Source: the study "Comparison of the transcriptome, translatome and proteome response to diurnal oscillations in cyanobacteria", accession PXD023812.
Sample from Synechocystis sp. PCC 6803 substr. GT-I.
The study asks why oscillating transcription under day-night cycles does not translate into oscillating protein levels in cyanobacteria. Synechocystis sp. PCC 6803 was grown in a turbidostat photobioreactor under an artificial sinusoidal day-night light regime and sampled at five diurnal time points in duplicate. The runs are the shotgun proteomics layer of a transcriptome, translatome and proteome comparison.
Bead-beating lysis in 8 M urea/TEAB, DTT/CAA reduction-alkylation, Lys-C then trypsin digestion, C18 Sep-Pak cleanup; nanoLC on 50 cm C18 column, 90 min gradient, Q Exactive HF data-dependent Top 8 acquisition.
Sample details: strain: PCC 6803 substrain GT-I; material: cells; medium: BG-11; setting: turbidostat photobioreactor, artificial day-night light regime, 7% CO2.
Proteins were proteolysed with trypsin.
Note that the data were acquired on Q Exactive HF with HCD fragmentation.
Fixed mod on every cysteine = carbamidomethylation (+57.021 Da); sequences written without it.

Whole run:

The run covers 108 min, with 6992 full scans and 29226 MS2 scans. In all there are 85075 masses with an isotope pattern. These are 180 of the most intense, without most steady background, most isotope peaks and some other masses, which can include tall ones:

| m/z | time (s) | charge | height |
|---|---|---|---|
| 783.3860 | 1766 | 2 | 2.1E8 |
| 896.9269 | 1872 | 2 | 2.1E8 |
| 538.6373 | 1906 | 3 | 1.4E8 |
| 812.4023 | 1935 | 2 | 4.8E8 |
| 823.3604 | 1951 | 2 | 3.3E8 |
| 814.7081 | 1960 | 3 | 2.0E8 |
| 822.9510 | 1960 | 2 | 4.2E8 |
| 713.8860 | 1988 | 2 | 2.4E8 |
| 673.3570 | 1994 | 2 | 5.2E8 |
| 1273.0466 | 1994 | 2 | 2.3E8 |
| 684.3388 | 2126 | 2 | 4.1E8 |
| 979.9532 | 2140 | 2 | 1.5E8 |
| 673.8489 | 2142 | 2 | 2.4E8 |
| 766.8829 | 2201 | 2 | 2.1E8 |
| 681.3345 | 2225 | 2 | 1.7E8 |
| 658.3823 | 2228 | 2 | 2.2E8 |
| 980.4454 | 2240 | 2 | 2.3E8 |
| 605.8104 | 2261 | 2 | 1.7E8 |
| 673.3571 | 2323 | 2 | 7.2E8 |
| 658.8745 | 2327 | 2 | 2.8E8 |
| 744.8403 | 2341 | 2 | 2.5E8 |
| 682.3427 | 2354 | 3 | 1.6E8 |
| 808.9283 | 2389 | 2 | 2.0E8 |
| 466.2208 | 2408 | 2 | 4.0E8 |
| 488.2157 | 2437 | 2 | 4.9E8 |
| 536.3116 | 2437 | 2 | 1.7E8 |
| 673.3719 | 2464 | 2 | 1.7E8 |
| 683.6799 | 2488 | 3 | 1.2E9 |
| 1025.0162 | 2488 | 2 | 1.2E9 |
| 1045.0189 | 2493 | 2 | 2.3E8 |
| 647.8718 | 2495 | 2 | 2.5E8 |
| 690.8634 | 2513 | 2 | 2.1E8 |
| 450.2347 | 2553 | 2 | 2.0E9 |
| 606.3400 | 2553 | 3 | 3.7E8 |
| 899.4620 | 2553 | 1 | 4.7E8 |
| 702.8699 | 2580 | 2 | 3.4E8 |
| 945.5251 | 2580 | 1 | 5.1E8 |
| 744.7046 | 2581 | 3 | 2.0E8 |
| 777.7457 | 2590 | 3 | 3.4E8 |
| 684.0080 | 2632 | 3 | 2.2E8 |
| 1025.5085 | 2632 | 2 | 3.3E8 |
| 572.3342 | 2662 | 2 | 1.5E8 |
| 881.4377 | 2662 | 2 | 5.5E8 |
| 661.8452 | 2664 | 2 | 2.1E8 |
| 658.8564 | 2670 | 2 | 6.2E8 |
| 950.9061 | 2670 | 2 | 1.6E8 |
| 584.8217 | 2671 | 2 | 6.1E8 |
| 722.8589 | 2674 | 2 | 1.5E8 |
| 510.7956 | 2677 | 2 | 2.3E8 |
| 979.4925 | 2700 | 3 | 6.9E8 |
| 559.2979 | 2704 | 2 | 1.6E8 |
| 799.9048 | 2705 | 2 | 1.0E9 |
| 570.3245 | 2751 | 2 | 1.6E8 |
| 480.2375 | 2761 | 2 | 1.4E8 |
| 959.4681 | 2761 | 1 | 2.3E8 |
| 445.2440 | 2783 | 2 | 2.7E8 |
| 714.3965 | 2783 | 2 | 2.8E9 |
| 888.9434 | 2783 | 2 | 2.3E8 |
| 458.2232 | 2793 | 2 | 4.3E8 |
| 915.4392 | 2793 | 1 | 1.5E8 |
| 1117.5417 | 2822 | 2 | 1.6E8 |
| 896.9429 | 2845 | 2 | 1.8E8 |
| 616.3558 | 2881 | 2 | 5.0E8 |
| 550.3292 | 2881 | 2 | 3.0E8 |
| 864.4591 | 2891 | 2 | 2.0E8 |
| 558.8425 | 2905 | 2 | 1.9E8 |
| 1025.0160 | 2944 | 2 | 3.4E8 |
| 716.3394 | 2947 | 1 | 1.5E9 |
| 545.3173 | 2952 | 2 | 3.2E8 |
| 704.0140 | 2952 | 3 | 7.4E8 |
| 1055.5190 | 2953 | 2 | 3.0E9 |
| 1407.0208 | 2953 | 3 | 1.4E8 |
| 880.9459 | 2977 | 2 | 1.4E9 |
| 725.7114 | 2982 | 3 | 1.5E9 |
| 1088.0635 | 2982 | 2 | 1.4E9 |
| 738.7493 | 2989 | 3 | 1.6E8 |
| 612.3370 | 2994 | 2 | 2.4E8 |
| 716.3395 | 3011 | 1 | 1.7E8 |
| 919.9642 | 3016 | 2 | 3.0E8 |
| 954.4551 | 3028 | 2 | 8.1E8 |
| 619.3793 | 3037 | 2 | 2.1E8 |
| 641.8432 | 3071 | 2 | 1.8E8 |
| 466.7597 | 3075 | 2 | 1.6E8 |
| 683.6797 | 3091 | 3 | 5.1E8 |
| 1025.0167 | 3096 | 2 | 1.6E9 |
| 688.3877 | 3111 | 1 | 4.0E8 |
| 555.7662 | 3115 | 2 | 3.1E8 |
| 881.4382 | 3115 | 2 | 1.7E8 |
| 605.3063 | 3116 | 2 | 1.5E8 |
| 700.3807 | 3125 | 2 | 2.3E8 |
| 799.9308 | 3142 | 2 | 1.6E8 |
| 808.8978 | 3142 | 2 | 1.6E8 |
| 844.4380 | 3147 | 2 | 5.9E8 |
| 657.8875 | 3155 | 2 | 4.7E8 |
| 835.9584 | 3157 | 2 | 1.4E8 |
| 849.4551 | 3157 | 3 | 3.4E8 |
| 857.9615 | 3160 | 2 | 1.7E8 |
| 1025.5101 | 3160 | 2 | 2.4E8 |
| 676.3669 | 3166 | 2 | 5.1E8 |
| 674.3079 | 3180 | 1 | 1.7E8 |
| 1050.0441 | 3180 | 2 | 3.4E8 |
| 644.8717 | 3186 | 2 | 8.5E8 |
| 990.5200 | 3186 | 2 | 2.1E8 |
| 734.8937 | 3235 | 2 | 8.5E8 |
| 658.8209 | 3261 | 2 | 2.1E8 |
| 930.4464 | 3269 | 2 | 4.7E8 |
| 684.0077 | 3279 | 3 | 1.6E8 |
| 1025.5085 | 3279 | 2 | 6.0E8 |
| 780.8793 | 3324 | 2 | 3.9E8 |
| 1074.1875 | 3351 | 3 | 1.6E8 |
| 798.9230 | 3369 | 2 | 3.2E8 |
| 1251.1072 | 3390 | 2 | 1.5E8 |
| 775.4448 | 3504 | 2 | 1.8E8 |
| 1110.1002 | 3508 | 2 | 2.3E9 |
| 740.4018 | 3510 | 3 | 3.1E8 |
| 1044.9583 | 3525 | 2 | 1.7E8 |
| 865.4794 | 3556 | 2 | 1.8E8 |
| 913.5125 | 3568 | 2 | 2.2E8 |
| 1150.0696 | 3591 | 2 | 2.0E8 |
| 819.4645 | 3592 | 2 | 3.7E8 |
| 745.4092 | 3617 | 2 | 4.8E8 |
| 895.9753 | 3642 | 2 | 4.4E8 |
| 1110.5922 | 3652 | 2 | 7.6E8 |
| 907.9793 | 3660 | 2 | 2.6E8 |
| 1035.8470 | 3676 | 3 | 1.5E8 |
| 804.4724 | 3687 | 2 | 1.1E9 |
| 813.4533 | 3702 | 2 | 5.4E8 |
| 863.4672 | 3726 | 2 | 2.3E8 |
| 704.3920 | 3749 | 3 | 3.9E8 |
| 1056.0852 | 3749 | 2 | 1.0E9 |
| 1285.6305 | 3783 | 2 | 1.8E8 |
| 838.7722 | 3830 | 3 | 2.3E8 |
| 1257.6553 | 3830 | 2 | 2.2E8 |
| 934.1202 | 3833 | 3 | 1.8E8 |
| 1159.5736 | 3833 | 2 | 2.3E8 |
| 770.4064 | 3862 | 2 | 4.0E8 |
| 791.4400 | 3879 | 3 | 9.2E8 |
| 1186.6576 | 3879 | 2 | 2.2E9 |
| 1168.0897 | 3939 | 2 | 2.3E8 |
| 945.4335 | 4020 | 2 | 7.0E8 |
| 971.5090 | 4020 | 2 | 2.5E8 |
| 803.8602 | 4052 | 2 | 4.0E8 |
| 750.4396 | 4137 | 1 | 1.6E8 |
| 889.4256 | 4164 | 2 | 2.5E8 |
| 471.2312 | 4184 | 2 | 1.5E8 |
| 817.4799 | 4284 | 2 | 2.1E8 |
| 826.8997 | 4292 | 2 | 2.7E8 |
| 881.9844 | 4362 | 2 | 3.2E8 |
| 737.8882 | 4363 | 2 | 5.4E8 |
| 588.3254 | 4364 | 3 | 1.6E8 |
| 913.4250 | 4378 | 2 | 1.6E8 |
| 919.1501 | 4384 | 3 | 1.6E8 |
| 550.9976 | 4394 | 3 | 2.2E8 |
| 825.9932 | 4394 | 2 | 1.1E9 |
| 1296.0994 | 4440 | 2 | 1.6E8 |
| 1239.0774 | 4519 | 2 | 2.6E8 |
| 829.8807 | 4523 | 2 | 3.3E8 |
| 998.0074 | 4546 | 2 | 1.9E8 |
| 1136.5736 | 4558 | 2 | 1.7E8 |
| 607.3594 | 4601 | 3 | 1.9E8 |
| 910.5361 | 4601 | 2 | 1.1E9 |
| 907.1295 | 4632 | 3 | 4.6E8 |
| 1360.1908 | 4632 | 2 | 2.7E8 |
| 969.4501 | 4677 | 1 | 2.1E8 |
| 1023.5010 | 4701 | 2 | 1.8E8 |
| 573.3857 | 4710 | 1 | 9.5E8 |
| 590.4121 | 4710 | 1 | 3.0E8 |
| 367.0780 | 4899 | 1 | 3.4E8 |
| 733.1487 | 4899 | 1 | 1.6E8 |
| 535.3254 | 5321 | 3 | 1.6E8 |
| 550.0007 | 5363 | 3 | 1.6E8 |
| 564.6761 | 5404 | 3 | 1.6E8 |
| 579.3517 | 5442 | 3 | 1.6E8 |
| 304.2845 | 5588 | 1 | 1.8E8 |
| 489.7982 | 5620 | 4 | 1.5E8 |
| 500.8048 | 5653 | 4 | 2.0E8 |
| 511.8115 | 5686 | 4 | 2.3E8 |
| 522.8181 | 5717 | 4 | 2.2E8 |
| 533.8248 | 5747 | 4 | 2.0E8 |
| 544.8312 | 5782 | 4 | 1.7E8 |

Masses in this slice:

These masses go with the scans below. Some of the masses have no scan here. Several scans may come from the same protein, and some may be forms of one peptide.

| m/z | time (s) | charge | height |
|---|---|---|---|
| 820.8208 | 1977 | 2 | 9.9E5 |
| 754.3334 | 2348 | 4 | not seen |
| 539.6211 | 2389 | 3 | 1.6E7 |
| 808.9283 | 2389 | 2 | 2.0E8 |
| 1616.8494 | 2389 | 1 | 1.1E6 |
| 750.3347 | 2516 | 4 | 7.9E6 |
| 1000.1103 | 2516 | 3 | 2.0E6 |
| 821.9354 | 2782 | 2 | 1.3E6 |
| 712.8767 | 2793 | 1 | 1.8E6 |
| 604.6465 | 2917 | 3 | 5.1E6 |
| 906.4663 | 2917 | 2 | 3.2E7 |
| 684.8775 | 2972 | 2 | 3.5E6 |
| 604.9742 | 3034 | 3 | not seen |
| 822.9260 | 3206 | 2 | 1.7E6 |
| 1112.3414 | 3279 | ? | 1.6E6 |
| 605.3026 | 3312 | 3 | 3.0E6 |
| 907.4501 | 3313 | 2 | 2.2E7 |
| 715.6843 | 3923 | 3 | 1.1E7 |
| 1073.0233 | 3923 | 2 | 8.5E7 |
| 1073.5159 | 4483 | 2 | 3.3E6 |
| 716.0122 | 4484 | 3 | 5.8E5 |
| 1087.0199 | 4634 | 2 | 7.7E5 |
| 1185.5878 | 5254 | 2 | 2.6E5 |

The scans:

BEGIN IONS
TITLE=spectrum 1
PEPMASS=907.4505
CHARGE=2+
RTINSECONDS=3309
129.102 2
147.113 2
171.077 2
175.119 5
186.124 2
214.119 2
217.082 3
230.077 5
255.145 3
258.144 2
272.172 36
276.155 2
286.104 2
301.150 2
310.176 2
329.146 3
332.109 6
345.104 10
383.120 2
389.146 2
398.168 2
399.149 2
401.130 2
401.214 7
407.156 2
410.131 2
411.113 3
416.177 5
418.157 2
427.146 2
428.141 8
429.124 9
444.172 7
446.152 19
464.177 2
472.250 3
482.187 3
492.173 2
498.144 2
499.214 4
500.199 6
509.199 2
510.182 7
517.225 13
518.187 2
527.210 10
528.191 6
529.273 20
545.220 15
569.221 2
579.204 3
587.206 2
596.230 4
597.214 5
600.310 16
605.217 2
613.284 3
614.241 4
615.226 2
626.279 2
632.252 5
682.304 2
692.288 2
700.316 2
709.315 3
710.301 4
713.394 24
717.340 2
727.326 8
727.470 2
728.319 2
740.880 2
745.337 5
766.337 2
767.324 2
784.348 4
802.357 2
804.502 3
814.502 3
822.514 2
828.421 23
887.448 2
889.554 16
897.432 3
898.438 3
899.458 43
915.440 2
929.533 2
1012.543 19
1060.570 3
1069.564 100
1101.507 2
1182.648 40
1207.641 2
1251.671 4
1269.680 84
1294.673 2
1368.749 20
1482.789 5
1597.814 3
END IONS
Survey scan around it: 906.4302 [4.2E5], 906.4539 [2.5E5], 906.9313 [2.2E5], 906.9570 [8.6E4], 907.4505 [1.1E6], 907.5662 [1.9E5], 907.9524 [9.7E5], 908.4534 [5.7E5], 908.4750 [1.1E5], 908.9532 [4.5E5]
Fragment ions: y1 +R = 175.119, y2 +P = 272.172, y3 +E = 401.214, y4 +A = 472.250, y5 +G = 529.273, y6 +A = 600.310, y7 +L = 713.394, y8 +D = 828.421, y9 +A = 899.458, y10 +L = 1012.543, y11 +G = 1069.564, y12 +L = 1182.648, y13 +S = 1269.680, y14 +V = 1368.749, y15 +N = 1482.789, y16 +N[Deamidated] = 1597.814, b2 +TN[Deamidated] = 217.082, b3 +N[Deamidated] = 332.109, b4 +N = 446.152, b5 +V = 545.220, b6 +S = 632.252, b7 +L = 745.337, b8 +G = 802.357, b9 +L = 915.440, b11 +AD = 1101.507, y2-17 = 255.145, y13-18 = 1251.671, b4-18 = 428.141, b4-17 = 429.124, b5-18 = 527.210, b5-17 = 528.191, b6-18 = 614.241, b6-17 = 615.226, b7-18 = 727.326, b8-18 = 784.348, b9-18 = 897.432, a4 = 418.157, a5 = 517.225, a7 = 717.340, a9 = 887.448, precursor-18^2+ = 898.438, internal NV-28 = 186.124, internal NV = 214.119, internal N[Deamidated]N = 230.077, internal SLG = 258.144, internal NVS = 301.150, internal N[Deamidated]NV = 329.146, internal N[Deamidated]N[Deamidated]N = 345.104, internal N[Deamidated]NVS = 416.177, internal N[Deamidated]N[Deamidated]NV = 444.172
Candidate: TN[Deamidated]N[Deamidated]NVSLGLADLAGAEPR, 0.98
Protein: Photosystem II extrinsic protein V (psbV, Q55013)

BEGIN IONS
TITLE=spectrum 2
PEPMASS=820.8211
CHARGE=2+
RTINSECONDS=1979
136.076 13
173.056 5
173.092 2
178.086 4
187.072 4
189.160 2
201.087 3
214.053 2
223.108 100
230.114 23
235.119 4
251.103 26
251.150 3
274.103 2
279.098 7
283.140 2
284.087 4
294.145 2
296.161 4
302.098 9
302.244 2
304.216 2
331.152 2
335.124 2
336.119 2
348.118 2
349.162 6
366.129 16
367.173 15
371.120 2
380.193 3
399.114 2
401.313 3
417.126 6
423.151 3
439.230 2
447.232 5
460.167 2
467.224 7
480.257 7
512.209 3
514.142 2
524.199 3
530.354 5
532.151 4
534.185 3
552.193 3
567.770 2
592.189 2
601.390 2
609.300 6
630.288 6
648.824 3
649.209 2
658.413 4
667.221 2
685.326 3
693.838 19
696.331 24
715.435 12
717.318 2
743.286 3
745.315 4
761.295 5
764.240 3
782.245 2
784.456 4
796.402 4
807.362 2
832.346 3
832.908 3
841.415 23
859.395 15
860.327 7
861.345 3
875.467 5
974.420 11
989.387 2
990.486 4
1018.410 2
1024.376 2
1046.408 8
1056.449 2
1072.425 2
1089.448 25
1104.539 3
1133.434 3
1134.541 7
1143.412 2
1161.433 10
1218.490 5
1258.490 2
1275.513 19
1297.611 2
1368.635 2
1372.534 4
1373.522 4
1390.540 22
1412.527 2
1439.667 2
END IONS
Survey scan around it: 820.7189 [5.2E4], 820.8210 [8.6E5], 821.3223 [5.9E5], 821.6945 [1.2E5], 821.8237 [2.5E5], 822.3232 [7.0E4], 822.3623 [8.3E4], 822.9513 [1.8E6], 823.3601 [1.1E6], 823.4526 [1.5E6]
Fragment ions: y2 +PN = 230.114, y3 +H = 367.173, y4 +L = 480.257, y5 +E = 609.300, y6 +S = 696.331, y7 +Y = 859.395, y8 +D = 974.420, y9 +D = 1089.448, y10 +E = 1218.490, y11 +G = 1275.513, y12 +D = 1390.540, b2 +SY = 251.103, b3 +D = 366.129, b4 +G = 423.151, b5 +E = 552.193, b6 +D = 667.221, b7 +D = 782.245, y3-18 = 349.162, y9-17 = 1072.425, y11-17 = 1258.490, y12-18 = 1372.534, y12-17 = 1373.522, b3-18 = 348.118, b5-18 = 534.185, b6-18 = 649.209, b7-18 = 764.240, a2 = 223.108, a5 = 524.199, internal DG = 173.056, internal GE = 187.072, internal HP = 235.119, internal LH = 251.150, internal YD = 279.098, internal DGE-18 = 284.087, internal DGE = 302.098, internal YDG = 336.119, internal ELH = 380.193, internal DGED = 417.126, internal SELH = 467.224, imm(Y) = 136.076
Candidate: SYDGEDDYSELHPN, 0.99
Protein: Photosystem II extrinsic protein V (psbV, Q55013)

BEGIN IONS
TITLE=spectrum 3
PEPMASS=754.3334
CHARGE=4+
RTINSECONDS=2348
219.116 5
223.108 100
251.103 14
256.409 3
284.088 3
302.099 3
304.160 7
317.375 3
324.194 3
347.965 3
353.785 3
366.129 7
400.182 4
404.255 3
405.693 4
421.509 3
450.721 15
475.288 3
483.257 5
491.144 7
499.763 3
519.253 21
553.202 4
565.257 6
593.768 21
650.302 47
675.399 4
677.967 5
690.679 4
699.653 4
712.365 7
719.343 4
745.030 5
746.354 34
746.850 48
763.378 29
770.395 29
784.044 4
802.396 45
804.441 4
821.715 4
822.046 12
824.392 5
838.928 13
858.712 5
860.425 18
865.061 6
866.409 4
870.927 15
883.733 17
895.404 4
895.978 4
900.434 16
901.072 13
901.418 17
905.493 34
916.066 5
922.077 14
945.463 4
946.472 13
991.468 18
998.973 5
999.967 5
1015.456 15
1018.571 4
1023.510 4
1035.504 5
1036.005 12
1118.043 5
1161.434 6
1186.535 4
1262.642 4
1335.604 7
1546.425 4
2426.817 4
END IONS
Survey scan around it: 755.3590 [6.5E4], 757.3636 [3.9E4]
Fragment ions: y6 = 824.392, y13^2+ = 802.396, y14^2+ +H = 870.927, y17^2+ +SEL = 1035.504, y17^3+ = 690.679, y18^3+ +Y = 745.030, y20^3+ +DD = 821.715, y22^3+ +GE = 883.733, y23^3+ +D = 922.077, b2 +SY = 251.103, b3 +D = 366.129, y13-64^2+ = 770.395, y14-64^2+ = 838.928, a2 = 223.108, internal DGE-18 = 284.088, internal DGE = 302.099, y20^3+ iso1 = 822.046, y17^2+ iso1 = 1036.005
Candidate: SYDGEDDYSELHPNISRPDIYPEM[Oxidation]R, 0.90
Protein: Photosystem II extrinsic protein V (psbV, Q55013)

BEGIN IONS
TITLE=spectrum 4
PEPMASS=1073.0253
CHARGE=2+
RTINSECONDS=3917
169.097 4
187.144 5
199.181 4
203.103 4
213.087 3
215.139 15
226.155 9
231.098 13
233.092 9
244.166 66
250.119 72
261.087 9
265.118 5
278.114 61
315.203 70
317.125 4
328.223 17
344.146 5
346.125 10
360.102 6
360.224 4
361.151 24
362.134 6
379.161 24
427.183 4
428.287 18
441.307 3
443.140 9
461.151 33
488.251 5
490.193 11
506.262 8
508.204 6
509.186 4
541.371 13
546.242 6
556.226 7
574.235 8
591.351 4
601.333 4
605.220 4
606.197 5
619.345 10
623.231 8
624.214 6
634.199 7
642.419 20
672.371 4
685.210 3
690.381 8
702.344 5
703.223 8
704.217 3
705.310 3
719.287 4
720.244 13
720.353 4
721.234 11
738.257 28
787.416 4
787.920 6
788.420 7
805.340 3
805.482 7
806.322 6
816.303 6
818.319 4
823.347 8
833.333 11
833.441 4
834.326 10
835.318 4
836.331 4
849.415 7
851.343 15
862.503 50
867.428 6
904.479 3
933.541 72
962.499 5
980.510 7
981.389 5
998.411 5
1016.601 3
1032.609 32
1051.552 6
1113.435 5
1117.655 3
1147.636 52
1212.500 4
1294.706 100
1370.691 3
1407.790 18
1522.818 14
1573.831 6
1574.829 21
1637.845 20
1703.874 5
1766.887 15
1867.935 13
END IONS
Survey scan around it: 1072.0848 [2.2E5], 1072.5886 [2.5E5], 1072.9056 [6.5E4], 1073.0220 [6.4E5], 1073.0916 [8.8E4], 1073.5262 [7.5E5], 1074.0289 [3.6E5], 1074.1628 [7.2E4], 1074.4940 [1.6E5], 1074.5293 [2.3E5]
Fragment ions: y2 +PK = 244.166, y3 +A = 315.203, y4 +I = 428.287, y5 +L = 541.371, y6 +T = 642.419, y7 +Y = 805.482, y8 +G = 862.503, y9 +A = 933.541, y10 +V = 1032.609, y11 +D = 1147.636, y12 +F = 1294.706, y13 +I = 1407.790, y14 +D = 1522.818, y15 +D = 1637.845, y16 +E = 1766.887, y17 +T = 1867.935, b2 +NY = 278.114, b3 +T = 379.161, b4 +E = 508.204, b5 +D = 623.231, b6 +D = 738.257, b7 +I = 851.343, b8 +F = 998.411, b9 +D = 1113.435, b10 +V = 1212.500, y2-18 = 226.155, b2-17 = 261.087, b3-18 = 361.151, b3-17 = 362.134, b4-18 = 490.193, b5-18 = 605.220, b6-18 = 720.244, b6-17 = 721.234, b7-18 = 833.333, b8-17 = 981.389, a2 = 250.119, a7 = 823.347, internal AP = 169.097, internal TL-28 = 187.144, internal TE-28 = 203.103, internal TE-18 = 213.087, internal TL = 215.139, internal TE = 231.098, internal YT = 265.118, internal TLI = 328.223, internal DDI = 344.146, internal TED = 346.125, internal EDD = 360.102, internal TEDD = 461.151, internal YTED = 509.186
Candidate: NYTEDDIFDVAGYTLIAPK, 0.99
Protein: Photosystem II extrinsic protein V (psbV, Q55013)

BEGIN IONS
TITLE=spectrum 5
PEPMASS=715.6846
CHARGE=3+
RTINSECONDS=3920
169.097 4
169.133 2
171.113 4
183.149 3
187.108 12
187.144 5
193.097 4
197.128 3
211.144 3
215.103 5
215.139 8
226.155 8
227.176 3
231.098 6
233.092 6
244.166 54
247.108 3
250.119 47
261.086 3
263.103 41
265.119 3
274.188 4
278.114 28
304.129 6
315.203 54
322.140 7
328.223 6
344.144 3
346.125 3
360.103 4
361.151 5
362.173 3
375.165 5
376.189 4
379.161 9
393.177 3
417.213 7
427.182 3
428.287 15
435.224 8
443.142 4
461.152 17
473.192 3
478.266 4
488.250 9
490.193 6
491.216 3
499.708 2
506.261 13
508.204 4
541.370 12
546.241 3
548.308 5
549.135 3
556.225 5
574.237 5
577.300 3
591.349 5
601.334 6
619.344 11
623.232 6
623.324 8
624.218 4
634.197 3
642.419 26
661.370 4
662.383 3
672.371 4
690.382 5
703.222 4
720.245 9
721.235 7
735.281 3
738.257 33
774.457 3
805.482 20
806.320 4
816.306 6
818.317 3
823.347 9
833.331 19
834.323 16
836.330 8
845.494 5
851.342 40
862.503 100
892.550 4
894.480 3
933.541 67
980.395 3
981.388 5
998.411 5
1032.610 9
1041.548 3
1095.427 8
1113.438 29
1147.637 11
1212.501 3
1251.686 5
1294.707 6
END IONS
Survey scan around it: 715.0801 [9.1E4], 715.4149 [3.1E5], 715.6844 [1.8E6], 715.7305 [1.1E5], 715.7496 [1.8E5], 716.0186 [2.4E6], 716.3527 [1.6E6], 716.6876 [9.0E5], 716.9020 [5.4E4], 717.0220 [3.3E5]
The same neutral mass as scan 4, in a different charge state and at about the same time. The peaks in common include scan 4's y5, y6, y7, y8, y9, y10, y11 and y12.
Fragment ions: y2 +PK = 244.166, y3 +A = 315.203, y4 +I = 428.287, y5 +L = 541.370, y6 +T = 642.419, y7 +Y = 805.482, y8 +G = 862.503, y9 +A = 933.541, y10 +V = 1032.610, y11 +D = 1147.637, y12 +F = 1294.707, b2 +NY = 278.114, b3 +T = 379.161, b4 +E = 508.204, b5 +D = 623.232, b6 +D = 738.257, b7 +I = 851.342, b8 +F = 998.411, b9 +D = 1113.438, b10 +V = 1212.501, y2-18 = 226.155, b2-17 = 261.086, b3-18 = 361.151, b4-18 = 490.193, b6-18 = 720.245, b6-17 = 721.235, b7-18 = 833.331, b7-17 = 834.323, b8-18 = 980.395, b8-17 = 981.388, b9-18 = 1095.427, a2 = 250.119, a7 = 823.347, internal AP = 169.097, internal VA = 171.113, internal DV-28 = 187.108, internal TL-28 = 187.144, internal TL-18 = 197.128, internal DV = 215.103, internal TL = 215.139, internal LI = 227.176, internal TE = 231.098, internal YT-18 = 247.108, internal FD = 263.103, internal YT = 265.119, internal GYT-18 = 304.129, internal GYT = 322.140, internal TLI = 328.223, internal DDI = 344.144, internal TED = 346.125, internal EDD = 360.103, internal FDV = 362.173, internal DIF = 376.189, internal AGYT = 393.177, internal GYTL = 435.224, internal TEDD = 461.152, internal DDIF = 491.216
Candidate: NYTEDDIFDVAGYTLIAPK, 0.99
Protein: Photosystem II extrinsic protein V (psbV, Q55013)

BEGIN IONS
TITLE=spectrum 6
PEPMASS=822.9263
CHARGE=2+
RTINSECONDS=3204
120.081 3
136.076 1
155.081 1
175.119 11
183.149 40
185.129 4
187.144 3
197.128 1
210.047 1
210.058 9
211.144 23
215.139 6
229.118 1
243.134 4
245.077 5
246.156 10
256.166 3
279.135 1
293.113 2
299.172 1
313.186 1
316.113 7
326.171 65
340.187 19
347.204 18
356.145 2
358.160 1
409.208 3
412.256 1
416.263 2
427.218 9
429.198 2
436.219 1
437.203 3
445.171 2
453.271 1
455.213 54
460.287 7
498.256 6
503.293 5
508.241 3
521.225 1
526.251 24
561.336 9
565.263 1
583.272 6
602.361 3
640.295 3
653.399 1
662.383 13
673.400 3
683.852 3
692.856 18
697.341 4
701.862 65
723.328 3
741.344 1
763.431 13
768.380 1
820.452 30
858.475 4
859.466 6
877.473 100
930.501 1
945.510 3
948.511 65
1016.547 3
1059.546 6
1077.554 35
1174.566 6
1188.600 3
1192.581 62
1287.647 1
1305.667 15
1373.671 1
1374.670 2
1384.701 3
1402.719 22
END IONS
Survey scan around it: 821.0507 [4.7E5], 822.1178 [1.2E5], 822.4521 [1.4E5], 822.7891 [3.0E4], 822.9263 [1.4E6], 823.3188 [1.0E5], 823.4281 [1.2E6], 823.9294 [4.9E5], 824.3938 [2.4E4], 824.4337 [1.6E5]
Fragment ions: y1 +R = 175.119, y2 +A = 246.156, y3 +T = 347.204, y4 +L = 460.287, y5 +T = 561.336, y6 +T = 662.383, y7 +T = 763.431, y8 +G = 820.452, y9 +G = 877.473, y10 +A = 948.511, y11 +E = 1077.554, y12 +D = 1192.581, y13 +L = 1305.667, y14 +P = 1402.719, y14^2+ = 701.862, b2 +T[Formyl]I = 243.134, b3 +P = 340.187, b4 +L = 453.271, b6 +DE = 697.341, b7 +A = 768.380, y9-18 = 859.466, y10-18 = 930.501, y11-18 = 1059.546, y12-18 = 1174.566, y13-18 = 1287.647, y14-18 = 1384.701, y14-18^2+ = 692.856, a2 = 215.139, internal IP-28 = 183.149, internal IP = 211.144, internal LD = 229.118, internal DE = 245.077, internal DEA = 316.113, internal PLD = 326.171, internal LDE = 358.160, internal LDEA = 429.198, internal PLDE = 455.213, internal PLDEA = 526.251, internal PLDEAG = 583.272
Candidate: T[Formyl]IPLDEAGGTTTLTAR, 0.50; alternatively [Formyl]-TIPLDEAGGTTTLTAR, 0.35
Protein: Photosystem II extrinsic protein V (psbV, Q55013)

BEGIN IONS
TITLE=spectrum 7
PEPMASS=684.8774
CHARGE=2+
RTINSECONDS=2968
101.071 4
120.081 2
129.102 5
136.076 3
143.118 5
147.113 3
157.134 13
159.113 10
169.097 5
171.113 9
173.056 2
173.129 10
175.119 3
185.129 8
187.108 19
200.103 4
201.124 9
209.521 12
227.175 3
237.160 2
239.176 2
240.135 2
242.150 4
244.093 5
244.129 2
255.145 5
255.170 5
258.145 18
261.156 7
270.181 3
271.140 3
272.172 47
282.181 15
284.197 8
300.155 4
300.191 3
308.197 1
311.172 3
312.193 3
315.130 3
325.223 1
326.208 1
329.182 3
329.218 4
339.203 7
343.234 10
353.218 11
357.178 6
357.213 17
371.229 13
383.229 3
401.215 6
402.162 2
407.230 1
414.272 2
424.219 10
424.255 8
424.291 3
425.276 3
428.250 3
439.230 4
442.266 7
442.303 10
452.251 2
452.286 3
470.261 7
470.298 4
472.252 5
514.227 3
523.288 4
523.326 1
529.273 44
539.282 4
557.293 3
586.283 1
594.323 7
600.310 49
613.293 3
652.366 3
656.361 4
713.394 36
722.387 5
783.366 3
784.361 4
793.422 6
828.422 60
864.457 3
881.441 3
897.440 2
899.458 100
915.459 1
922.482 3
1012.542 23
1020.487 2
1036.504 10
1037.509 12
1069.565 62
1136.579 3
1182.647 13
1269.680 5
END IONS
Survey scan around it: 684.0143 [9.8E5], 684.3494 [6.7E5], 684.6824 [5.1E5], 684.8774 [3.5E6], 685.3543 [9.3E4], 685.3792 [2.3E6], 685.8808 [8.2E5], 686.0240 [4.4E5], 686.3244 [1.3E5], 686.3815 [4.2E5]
Against scan 1, this peptide measures about 445.15 Da lighter. Recurring here: scan 1's y6, y7, y8, y9, y10, y11, y12 and y13. Shifted by that mass: that scan's b6 to 187.108 (b2 here), b7 to 300.191 (b3 here), b8 to 357.213 (b4 here), b9 to 470.298 (b5 here), b11 to 656.361 (b7 here).
Fragment ions: y1 +R = 175.119, y2 +P = 272.172, y3 +E = 401.215, y4 +A = 472.252, y5 +G = 529.273, y6 +A = 600.310, y7 +L = 713.394, y8 +D = 828.422, y9 +A = 899.458, y10 +L = 1012.542, y11 +G = 1069.565, y12 +L = 1182.647, y13 +S = 1269.680, b2 +VS = 187.108, b3 +L = 300.191, b4 +G = 357.213, b5 +L = 470.298, b7 +AD = 656.361, y2-17 = 255.145, y9-18 = 881.441, b2-18 = 169.097, b3-18 = 282.181, b4-18 = 339.203, b5-18 = 452.286, b6-18 = 523.326, a2 = 159.113, a4 = 329.218, a5 = 442.303, internal LG-28 = 143.118, internal LA-28 = 157.134, internal LG = 171.113, internal SL-28 = 173.129, internal LA = 185.129, internal AGA = 200.103, internal SL = 201.124, internal SLG-18 = 240.135, internal GLA = 242.150, internal SLG = 258.145, internal LGL = 284.197, internal LAD = 300.155, internal GLAD = 357.178, internal SLGL = 371.229
Candidate: VSLGLADLAGAEPR, 0.99
Protein: Photosystem II extrinsic protein V (psbV, Q55013)

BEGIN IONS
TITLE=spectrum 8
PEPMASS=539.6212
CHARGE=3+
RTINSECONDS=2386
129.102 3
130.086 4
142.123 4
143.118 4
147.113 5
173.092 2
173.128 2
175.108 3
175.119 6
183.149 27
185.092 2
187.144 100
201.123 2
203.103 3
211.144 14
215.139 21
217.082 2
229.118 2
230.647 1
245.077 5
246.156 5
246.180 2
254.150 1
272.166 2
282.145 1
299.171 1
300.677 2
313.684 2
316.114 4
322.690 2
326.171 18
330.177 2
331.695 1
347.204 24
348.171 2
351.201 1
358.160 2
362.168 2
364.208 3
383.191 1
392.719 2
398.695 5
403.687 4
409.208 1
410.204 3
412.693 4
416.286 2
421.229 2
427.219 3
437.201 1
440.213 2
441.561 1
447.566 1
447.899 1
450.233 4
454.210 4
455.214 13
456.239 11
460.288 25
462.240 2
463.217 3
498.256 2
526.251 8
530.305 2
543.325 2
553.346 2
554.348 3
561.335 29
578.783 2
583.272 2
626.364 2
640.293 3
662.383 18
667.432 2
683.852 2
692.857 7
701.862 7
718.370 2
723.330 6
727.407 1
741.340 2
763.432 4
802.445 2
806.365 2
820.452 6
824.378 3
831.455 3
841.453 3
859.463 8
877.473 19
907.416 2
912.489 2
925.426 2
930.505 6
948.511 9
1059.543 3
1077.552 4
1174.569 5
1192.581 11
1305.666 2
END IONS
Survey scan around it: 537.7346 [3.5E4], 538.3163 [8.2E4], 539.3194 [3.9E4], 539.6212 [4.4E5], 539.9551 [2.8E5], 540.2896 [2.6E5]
Fragment ions: y1 +R = 175.119, y2 +A = 246.156, y3 +T = 347.204, y4 +L = 460.288, y4^2+ = 230.647, y5 +T = 561.335, y6 +T = 662.383, y6^2+ = 331.695, y7 +T = 763.432, y8 +G = 820.452, y9 +G = 877.473, y10 +A = 948.511, y11 +E = 1077.552, y12 +D = 1192.581, y13 +L = 1305.666, y14^2+ +P = 701.862, b2 +TI = 215.139, y3-17 = 330.177, y5-18 = 543.325, y5-18^2+ = 272.166, y6-18^2+ = 322.690, y8-18 = 802.445, y9-18 = 859.463, y10-18 = 930.505, y11-18 = 1059.543, y12-18 = 1174.569, y14-18^2+ = 692.857, a2 = 187.144, internal TA = 173.092, internal TT-28 = 175.108, internal IP-28 = 183.149, internal TT-18 = 185.092, internal LD-28 = 201.123, internal TT = 203.103, internal IP = 211.144, internal DE-28 = 217.082, internal LD = 229.118, internal DE = 245.077, internal DEA = 316.114, internal PLD = 326.171, internal LDE = 358.160, internal PLDE = 455.214, internal PLDEA = 526.251, internal PLDEAG = 583.272
Candidate: TIPLDEAGGTTTLTAR, 0.99
Protein: Photosystem II extrinsic protein V (psbV, Q55013)

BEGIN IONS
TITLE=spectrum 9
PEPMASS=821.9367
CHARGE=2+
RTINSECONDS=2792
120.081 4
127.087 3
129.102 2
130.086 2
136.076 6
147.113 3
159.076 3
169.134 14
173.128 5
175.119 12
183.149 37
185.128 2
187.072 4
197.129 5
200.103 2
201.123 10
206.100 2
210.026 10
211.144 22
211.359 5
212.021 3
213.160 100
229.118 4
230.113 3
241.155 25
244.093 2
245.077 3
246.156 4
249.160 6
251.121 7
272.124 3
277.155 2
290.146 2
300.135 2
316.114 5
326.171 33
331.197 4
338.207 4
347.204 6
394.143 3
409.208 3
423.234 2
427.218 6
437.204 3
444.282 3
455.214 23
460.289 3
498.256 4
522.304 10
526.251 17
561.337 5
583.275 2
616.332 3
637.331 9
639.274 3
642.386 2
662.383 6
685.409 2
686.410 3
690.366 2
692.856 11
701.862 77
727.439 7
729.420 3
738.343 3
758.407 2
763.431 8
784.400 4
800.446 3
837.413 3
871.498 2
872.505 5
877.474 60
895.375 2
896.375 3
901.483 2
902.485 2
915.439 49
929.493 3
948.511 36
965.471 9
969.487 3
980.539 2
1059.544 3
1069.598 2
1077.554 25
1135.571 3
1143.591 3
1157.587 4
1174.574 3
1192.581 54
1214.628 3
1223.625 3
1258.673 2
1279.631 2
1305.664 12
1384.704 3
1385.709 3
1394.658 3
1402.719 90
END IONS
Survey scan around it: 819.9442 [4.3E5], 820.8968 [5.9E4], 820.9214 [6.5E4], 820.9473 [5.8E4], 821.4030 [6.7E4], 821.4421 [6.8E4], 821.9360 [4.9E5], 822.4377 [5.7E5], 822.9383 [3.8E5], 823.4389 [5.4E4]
Against scan 8, this peptide measures about 26.02 Da heavier. Shared peaks include scan 8's y6, y7, y9, y10, y11, y12, y13 and y14^2+. Shifted by that mass: scan 8's b2 to 241.155.
Fragment ions: y1 +R = 175.119, y2 +A = 246.156, y3 +T = 347.204, y4 +L = 460.289, y5 +T = 561.337, y6 +T = 662.383, y7 +T = 763.431, y9 +GG = 877.474, y10 +A = 948.511, y11 +E = 1077.554, y12 +D = 1192.581, y13 +L = 1305.664, y14 +P = 1402.719, y14^2+ = 701.862, y15^2+ +I = 758.407, b2 +[Delta:H(2)C(2)]-TI = 241.155, b3 +P = 338.207, y11-18 = 1059.544, y12-18 = 1174.574, y14-18 = 1384.704, y14-18^2+ = 692.856, a2 = 213.160, internal GT = 159.076, internal IP-28 = 183.149, internal LD-28 = 201.123, internal IP = 211.144, internal LD = 229.118, internal DE = 245.077, internal DEA = 316.114, internal PLD = 326.171, internal PLDE = 455.214, internal PLDEA = 526.251, internal PLDEAG = 583.275, y14-18 iso1 = 1385.709
Candidate: [Delta:H(2)C(2)]-TIPLDEAGGTTTLTAR, 0.75
Protein: Photosystem II extrinsic protein V (psbV, Q55013), if the peptide is right

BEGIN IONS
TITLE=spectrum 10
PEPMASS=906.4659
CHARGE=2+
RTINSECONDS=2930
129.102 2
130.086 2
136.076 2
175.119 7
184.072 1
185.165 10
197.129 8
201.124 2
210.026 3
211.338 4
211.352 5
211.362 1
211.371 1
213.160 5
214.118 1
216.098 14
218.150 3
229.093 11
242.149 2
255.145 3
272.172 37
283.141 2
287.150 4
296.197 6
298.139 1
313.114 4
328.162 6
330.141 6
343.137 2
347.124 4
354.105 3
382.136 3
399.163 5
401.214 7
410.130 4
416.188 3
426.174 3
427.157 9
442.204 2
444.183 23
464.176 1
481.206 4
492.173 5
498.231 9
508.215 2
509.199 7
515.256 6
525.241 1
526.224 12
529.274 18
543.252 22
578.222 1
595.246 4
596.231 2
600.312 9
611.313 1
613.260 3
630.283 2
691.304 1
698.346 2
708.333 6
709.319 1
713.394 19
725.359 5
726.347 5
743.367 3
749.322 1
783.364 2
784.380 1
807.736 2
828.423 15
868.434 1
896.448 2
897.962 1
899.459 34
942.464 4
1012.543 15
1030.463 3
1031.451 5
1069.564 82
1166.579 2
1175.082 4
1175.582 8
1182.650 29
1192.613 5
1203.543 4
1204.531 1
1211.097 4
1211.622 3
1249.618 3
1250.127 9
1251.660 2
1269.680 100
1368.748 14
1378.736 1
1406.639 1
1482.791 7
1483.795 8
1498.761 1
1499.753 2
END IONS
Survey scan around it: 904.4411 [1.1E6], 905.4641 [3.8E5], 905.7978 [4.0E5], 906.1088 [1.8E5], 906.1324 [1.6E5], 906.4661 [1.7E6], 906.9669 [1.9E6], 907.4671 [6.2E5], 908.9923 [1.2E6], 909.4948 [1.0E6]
Compared with scan 1, this peptide measures about 1.97 Da lighter. Recurring here: scan 1's y8, y9, y10, y11, y12, y13, y14 and y15. Shifted by that mass: scan 1's b3 to 330.141, b4 to 444.183, b5 to 543.252, b6 to 630.283, b7 to 743.367.
Fragment ions: y1 +R = 175.119, y2 +P = 272.172, y3 +E = 401.214, y5 +GA = 529.274, y6 +A = 600.312, y7 +L = 713.394, y8 +D = 828.423, y9 +A = 899.459, y10 +L = 1012.543, y11 +G = 1069.564, y12 +L = 1182.650, y13 +S = 1269.680, y14 +V = 1368.748, y15 +N = 1482.791, b2 +TN = 216.098, b3 +N = 330.141, b4 +N = 444.183, b5 +V = 543.252, b6 +S = 630.283, b7 +L = 743.367, y2-17 = 255.145, y13-18 = 1251.660, b3-17 = 313.114, b4-18 = 426.174, b4-17 = 427.157, b5-18 = 525.241, b5-17 = 526.224, b6-17 = 613.260, b7-18 = 725.359, b7-17 = 726.347, b8-17 = 783.364, b9-17 = 896.448, a4 = 416.188, a5 = 515.256, internal SL = 201.124, internal NV = 214.118, internal NN = 229.093, internal GLA = 242.149, internal AEP = 298.139, internal NNV = 328.162, internal NNN = 343.137, internal NNNV = 442.204, y15 iso1 = 1483.795
Candidate: TNNNVSLGLADLAGAEPR, 0.99
Protein: Photosystem II extrinsic protein V (psbV, Q55013)

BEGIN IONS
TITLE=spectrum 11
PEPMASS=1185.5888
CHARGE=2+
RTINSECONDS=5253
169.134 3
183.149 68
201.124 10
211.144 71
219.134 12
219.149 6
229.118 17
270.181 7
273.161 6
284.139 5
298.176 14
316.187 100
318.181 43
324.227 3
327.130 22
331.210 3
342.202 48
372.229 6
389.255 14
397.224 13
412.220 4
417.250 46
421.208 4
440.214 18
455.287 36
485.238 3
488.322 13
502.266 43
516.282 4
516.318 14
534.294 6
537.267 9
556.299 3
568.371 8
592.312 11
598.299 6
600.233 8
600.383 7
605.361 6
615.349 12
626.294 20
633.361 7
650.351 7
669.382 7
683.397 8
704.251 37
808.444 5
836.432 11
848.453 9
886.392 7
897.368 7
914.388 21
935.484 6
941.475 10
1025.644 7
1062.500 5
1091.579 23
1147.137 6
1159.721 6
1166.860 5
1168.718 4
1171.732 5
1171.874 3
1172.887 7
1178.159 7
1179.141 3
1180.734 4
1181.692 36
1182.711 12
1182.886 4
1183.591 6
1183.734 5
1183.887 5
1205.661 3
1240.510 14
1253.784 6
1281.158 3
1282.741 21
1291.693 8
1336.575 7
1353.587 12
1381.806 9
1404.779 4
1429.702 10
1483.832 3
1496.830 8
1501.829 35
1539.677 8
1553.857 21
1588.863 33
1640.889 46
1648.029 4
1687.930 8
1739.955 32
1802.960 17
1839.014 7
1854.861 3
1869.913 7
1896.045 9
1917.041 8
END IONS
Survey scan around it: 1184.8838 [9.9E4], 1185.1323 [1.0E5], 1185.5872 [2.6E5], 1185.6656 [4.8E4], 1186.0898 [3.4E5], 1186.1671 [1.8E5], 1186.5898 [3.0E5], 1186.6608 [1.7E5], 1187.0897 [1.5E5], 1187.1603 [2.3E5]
Fragment ions: y2 +LS = 219.134, y3 +P = 316.187, y4 +W = 502.266, y5 +I = 615.349, y8 +PND = 941.475, y16 = 1854.861, b3 +GLF = 318.181, b4 +V = 417.250, b5 +V = 516.318, b13 = 1429.702, y2-18 = 201.124, y3-18 = 298.176, a4 = 389.255, a5 = 488.322, internal NDP = 327.130, internal IWP = 397.224, internal NDPL = 440.214, internal PLPND = 537.267, internal PNDIW = 626.294, internal PLPNDI = 650.351, internal PDDFND = 704.251
Candidate: GLFVVPDDFNDPLPNDIWPLS, 0.90
Protein: Ssl1004 protein (ssl1004, Q55520)

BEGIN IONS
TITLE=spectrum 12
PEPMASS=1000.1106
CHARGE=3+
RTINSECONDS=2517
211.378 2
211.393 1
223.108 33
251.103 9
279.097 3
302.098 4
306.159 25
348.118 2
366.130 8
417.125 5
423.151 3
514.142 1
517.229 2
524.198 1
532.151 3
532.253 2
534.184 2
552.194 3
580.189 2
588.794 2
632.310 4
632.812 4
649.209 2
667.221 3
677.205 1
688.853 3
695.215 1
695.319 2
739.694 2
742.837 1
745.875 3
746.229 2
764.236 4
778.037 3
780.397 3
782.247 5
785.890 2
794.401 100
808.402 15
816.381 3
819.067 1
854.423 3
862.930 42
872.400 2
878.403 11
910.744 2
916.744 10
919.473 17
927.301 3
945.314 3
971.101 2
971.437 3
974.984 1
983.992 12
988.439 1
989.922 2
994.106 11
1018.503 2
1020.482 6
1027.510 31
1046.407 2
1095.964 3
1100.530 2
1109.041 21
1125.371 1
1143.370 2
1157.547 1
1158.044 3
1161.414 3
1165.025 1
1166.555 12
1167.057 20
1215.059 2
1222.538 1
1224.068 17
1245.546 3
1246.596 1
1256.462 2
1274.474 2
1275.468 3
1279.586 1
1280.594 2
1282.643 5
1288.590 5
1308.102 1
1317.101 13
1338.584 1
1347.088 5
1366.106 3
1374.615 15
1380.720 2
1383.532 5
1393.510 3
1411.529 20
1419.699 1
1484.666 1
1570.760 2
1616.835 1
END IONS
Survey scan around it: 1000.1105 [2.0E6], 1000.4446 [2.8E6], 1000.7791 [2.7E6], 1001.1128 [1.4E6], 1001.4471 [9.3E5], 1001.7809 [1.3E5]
Relative to scan 3, this peptide measures about 15.99 Da lighter. Recurring here: that scan's b2 and b3. Shifted by that mass, divided by the ion's charge: that scan's y6 to 808.402, y13^2+ to 794.401, y14^2+ to 862.930, y17^2+ to 1027.510, y22^3+ to 878.403.
Fragment ions: y2 +MR = 306.159, y4 +PE = 532.253, y5 +Y = 695.319, y6 +I = 808.402, y8 +PD = 1020.482, y9^2+ +R = 588.794, y10^2+ +S = 632.310, y11^2+ +I = 688.853, y12^2+ +N = 745.875, y13^2+ +P = 794.401, y14^2+ +H = 862.930, y15^2+ +L = 919.473, y16^2+ +E = 983.992, y17^2+ +S = 1027.510, y18^2+ +Y = 1109.041, y19^2+ +D = 1166.555, y20^2+ +D = 1224.068, y21^2+ +E = 1288.590, y22^2+ +G = 1317.101, y22^3+ = 878.403, y23^2+ +D = 1374.615, y23^3+ = 916.744, y24^3+ +Y = 971.101, b2 +SY = 251.103, b3 +D = 366.130, b4 +G = 423.151, b5 +E = 552.194, b6 +D = 667.221, b7 +D = 782.247, b8 +Y = 945.314, b11 +SEL = 1274.474, b12 +H = 1411.529, b17^2+ = 989.922, b19^2+ +PD = 1095.964, b23^2+ = 1347.088, y10-17 = 1246.596, y13-17 = 1570.760, y13-17^2+ = 785.890, y14-17^2+ = 854.423, y16-18^2+ = 974.984, y17-18^2+ = 1018.503, y18-17^2+ = 1100.530, y19-18^2+ = 1157.547, y19-17^2+ = 1158.044, y20-18^2+ = 1215.059, y21-18^2+ = 1279.586, y22-18^2+ = 1308.102, y23-17^2+ = 1366.106, b3-18 = 348.118, b5-18 = 534.184, b6-18 = 649.209, b7-18 = 764.236, b8-18 = 927.301, b10-18 = 1143.370, b11-18 = 1256.462, b12-18 = 1393.510, b23-17^2+ = 1338.584, a2 = 223.108, a5 = 524.198, a12 = 1383.532, precursor-18^3+ = 994.106, internal YD = 279.097, internal DGE = 302.098, internal DGED = 417.125, y10^2+ iso1 = 632.812, y24^3+ iso1 = 971.437, y19^2+ iso1 = 1167.057, b11 iso1 = 1275.468
Candidate: SYDGEDDYSELHPNISRPDIYPEMR, 0.99
Protein: Photosystem II extrinsic protein V (psbV, Q55013)

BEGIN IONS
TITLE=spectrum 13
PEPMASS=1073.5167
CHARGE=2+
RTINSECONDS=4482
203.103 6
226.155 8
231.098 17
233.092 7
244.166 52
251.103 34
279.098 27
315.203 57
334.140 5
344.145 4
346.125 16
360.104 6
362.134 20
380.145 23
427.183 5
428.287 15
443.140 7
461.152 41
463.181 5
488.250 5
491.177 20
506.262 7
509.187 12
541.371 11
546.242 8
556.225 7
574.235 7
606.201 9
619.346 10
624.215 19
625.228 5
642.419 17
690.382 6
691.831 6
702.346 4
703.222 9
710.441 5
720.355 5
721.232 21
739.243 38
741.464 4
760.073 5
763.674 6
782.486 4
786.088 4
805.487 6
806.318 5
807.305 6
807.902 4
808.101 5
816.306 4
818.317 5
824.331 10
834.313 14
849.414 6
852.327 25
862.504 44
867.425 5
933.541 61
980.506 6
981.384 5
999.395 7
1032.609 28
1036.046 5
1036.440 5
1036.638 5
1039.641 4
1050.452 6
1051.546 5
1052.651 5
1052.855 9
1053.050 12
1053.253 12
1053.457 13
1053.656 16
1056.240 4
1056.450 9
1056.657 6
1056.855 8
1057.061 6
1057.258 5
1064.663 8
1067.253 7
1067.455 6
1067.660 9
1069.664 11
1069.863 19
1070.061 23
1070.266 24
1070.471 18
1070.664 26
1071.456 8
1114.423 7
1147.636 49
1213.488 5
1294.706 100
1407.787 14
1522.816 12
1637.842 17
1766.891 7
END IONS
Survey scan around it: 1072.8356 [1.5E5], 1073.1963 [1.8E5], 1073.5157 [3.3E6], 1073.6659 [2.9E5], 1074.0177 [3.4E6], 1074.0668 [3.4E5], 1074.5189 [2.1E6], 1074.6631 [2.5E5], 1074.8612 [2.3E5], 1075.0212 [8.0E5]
Relative to scan 4, this peptide measures about 0.98 Da heavier. Shared peaks include scan 4's y9, y10, y11, y12, y13, y14, y15 and y16. Shifted by that mass: that scan's b2 to 279.098, b3 to 380.145, b4 to 509.187, b5 to 624.215, b6 to 739.243.
Fragment ions: y2 +PK = 244.166, y3 +A = 315.203, y4 +I = 428.287, y5 +L = 541.371, y6 +T = 642.419, y7 +Y = 805.487, y8 +G = 862.504, y9 +A = 933.541, y10 +V = 1032.609, y11 +D = 1147.636, y12 +F = 1294.706, y13 +I = 1407.787, y14 +D = 1522.816, y15 +D = 1637.842, y16 +E = 1766.891, b2 +N[Deamidated]Y = 279.098, b3 +T = 380.145, b4 +E = 509.187, b5 +D = 624.215, b6 +D = 739.243, b7 +I = 852.327, b8 +F = 999.395, b9 +D = 1114.423, b10 +V = 1213.488, y2-18 = 226.155, b3-18 = 362.134, b4-18 = 491.177, b5-18 = 606.201, b6-18 = 721.232, b7-18 = 834.313, b8-18 = 981.384, a2 = 251.103, a7 = 824.331, internal TE-28 = 203.103, internal TE = 231.098, internal DDI = 344.145, internal TED = 346.125, internal EDD = 360.104, internal TEDD = 461.152
Candidate: N[Deamidated]YTEDDIFDVAGYTLIAPK, 0.99
Protein: Photosystem II extrinsic protein V (psbV, Q55013)

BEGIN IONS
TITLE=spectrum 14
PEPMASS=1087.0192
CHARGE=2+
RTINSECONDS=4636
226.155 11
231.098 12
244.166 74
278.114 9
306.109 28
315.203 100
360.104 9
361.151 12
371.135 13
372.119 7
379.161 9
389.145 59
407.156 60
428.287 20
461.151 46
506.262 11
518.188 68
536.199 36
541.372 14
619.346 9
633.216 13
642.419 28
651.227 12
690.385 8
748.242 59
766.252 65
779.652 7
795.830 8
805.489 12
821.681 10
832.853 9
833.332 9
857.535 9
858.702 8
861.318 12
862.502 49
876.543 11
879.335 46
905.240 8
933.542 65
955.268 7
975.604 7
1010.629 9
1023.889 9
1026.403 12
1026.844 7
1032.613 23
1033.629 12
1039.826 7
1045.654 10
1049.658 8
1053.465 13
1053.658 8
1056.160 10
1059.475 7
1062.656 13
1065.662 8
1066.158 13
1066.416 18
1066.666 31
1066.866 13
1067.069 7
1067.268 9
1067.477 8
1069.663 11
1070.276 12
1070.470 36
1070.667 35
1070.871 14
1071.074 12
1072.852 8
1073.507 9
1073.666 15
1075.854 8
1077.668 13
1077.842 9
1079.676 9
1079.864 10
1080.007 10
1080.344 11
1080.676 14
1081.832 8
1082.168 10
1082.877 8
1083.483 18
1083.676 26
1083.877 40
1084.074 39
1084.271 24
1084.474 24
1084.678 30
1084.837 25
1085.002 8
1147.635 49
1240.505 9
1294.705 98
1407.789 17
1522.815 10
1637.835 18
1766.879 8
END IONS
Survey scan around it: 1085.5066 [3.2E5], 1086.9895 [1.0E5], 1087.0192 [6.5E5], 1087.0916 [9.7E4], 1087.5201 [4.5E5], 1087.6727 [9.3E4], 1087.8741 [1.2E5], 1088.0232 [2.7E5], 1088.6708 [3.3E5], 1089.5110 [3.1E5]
Compared with scan 4, this peptide measures about 27.99 Da heavier. Recurring here: that scan's y9, y10, y11, y12, y13, y14, y15 and y16. Moved by the same mass: scan 4's b2 to 306.109, b3 to 407.156, b4 to 536.199, b5 to 651.227, b6 to 766.252.
Fragment ions: y2 +PK = 244.166, y3 +A = 315.203, y4 +I = 428.287, y5 +L = 541.372, y6 +T = 642.419, y7 +Y = 805.489, y8 +G = 862.502, y9 +A = 933.542, y10 +V = 1032.613, y11 +D = 1147.635, y12 +F = 1294.705, y13 +I = 1407.789, y14 +D = 1522.815, y15 +D = 1637.835, y16 +E = 1766.879, b2 +[Formyl]-NY = 306.109, b3 +T = 407.156, b4 +E = 536.199, b5 +D = 651.227, b6 +D = 766.252, b7 +I = 879.335, b8 +F = 1026.403, b10 +DV = 1240.505, y2-18 = 226.155, b3-18 = 389.145, b4-18 = 518.188, b5-18 = 633.216, b6-18 = 748.242, b7-18 = 861.318, a2 = 278.114, a3 = 379.161, internal TE = 231.098, internal EDD = 360.104, internal TEDD = 461.151
Candidate: [Formyl]-NYTEDDIFDVAGYTLIAPK, 0.85
Protein: Photosystem II extrinsic protein V (psbV, Q55013)

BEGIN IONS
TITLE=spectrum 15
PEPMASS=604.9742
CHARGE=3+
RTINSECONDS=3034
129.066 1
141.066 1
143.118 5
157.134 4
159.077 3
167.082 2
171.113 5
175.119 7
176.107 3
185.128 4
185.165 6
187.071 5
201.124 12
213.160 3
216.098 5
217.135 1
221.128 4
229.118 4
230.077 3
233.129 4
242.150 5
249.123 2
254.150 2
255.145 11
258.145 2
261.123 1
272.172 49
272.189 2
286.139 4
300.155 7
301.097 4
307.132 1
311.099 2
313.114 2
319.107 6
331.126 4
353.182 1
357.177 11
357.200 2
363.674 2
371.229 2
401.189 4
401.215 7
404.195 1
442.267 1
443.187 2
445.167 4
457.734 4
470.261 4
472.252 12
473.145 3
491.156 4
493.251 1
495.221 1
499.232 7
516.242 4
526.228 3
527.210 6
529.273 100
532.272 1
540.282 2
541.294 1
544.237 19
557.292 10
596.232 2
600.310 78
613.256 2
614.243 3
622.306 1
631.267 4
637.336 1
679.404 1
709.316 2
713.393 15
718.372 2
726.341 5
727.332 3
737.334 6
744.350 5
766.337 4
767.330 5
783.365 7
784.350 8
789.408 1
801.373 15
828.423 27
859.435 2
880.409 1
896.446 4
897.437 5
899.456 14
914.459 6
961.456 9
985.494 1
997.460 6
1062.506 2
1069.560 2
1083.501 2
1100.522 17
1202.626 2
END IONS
Against scan 1, this peptide measures about 0.99 Da lighter. Recurring here: scan 1's y3, y4, y5, y6, y7, y8, y9 and y11. Shifted by that mass: that scan's b2 to 216.098, b3 to 331.126, b4 to 445.167, b5 to 544.237, b6 to 631.267.
Fragment ions: y1 +R = 175.119, y2 +P = 272.172, y3 +E = 401.215, y4 +A = 472.252, y5 +G = 529.273, y6 +A = 600.310, y7 +L = 713.393, y7^2+ = 357.200, y8 +D = 828.423, y9 +A = 899.456, y11 +GL = 1069.560, b2 +TN = 216.098, b3 +N[Deamidated] = 331.126, b4 +N = 445.167, b5 +V = 544.237, b6 +S = 631.267, b7 +L = 744.350, b8 +G = 801.373, b9 +L = 914.459, b10 +A = 985.494, b11 +D = 1100.522, y2-17 = 255.145, b3-18 = 313.114, b5-18 = 526.228, b5-17 = 527.210, b6-18 = 613.256, b6-17 = 614.243, b7-18 = 726.341, b7-17 = 727.332, b8-18 = 783.365, b8-17 = 784.350, b9-18 = 896.446, b9-17 = 897.437, b11-17 = 1083.501, a5 = 516.242, internal AG = 129.066, internal LG-28 = 143.118, internal LA-28 = 157.134, internal AD-28 = 159.077, internal LG = 171.113, internal LA = 185.128, internal AD = 187.071, internal SL = 201.124, internal DL = 229.118, internal NN[Deamidated] = 230.077, internal GLA = 242.150, internal SLG = 258.145, internal LAD = 300.155, internal GLAD = 357.177, internal SLGL = 371.229, internal NN[Deamidated]NV = 443.187
Candidate: TNN[Deamidated]NVSLGLADLAGAEPR, 0.90
Protein: Photosystem II extrinsic protein V (psbV, Q55013)

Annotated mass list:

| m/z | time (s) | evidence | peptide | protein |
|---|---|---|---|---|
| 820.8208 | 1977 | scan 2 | SYDGEDDYSELHPN | psbV |
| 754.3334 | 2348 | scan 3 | SYDGEDDYSELHPNISRPDIYPEM[Oxidation]R | psbV |
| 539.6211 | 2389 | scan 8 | TIPLDEAGGTTTLTAR | psbV |
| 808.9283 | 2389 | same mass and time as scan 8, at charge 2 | TIPLDEAGGTTTLTAR | psbV |
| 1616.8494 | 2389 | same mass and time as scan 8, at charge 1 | TIPLDEAGGTTTLTAR | psbV |
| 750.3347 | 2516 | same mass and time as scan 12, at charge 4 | SYDGEDDYSELHPNISRPDIYPEMR | psbV |
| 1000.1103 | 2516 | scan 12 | SYDGEDDYSELHPNISRPDIYPEMR | psbV |
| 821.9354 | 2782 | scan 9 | [Delta:H(2)C(2)]-TIPLDEAGGTTTLTAR (uncertain) | psbV, if the peptide is right |
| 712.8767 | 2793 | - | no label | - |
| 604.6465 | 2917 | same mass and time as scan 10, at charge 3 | TNNNVSLGLADLAGAEPR | psbV |
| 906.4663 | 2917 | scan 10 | TNNNVSLGLADLAGAEPR | psbV |
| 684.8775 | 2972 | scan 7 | VSLGLADLAGAEPR | psbV |
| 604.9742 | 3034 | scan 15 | TNN[Deamidated]NVSLGLADLAGAEPR | psbV |
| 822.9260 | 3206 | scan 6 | T[Formyl]IPLDEAGGTTTLTAR (site uncertain) | psbV |
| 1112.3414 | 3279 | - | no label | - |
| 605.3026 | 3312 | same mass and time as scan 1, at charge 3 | TN[Deamidated]N[Deamidated]NVSLGLADLAGAEPR | psbV |
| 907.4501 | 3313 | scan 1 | TN[Deamidated]N[Deamidated]NVSLGLADLAGAEPR | psbV |
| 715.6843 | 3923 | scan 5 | NYTEDDIFDVAGYTLIAPK | psbV |
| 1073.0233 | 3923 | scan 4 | NYTEDDIFDVAGYTLIAPK | psbV |
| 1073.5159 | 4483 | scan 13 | N[Deamidated]YTEDDIFDVAGYTLIAPK | psbV |
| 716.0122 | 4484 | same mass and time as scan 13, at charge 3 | N[Deamidated]YTEDDIFDVAGYTLIAPK | psbV |
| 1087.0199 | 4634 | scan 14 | [Formyl]-NYTEDDIFDVAGYTLIAPK | psbV |
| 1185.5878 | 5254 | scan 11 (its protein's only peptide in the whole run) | GLFVVPDDFNDPLPNDIWPLS | Ssl1004 protein (Q55520) (rests on one peptide) |

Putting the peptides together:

- Scans 1, 2, 3, 4, 5, 6, 7, 8, 10, 12, 13, 14 and 15: 6 peptides of Photosystem II extrinsic protein V (psbV, Q55013). These scans cover residues 34-49, 73-90 and 106-149 of its 160 residues. Scan 9 may belong here too.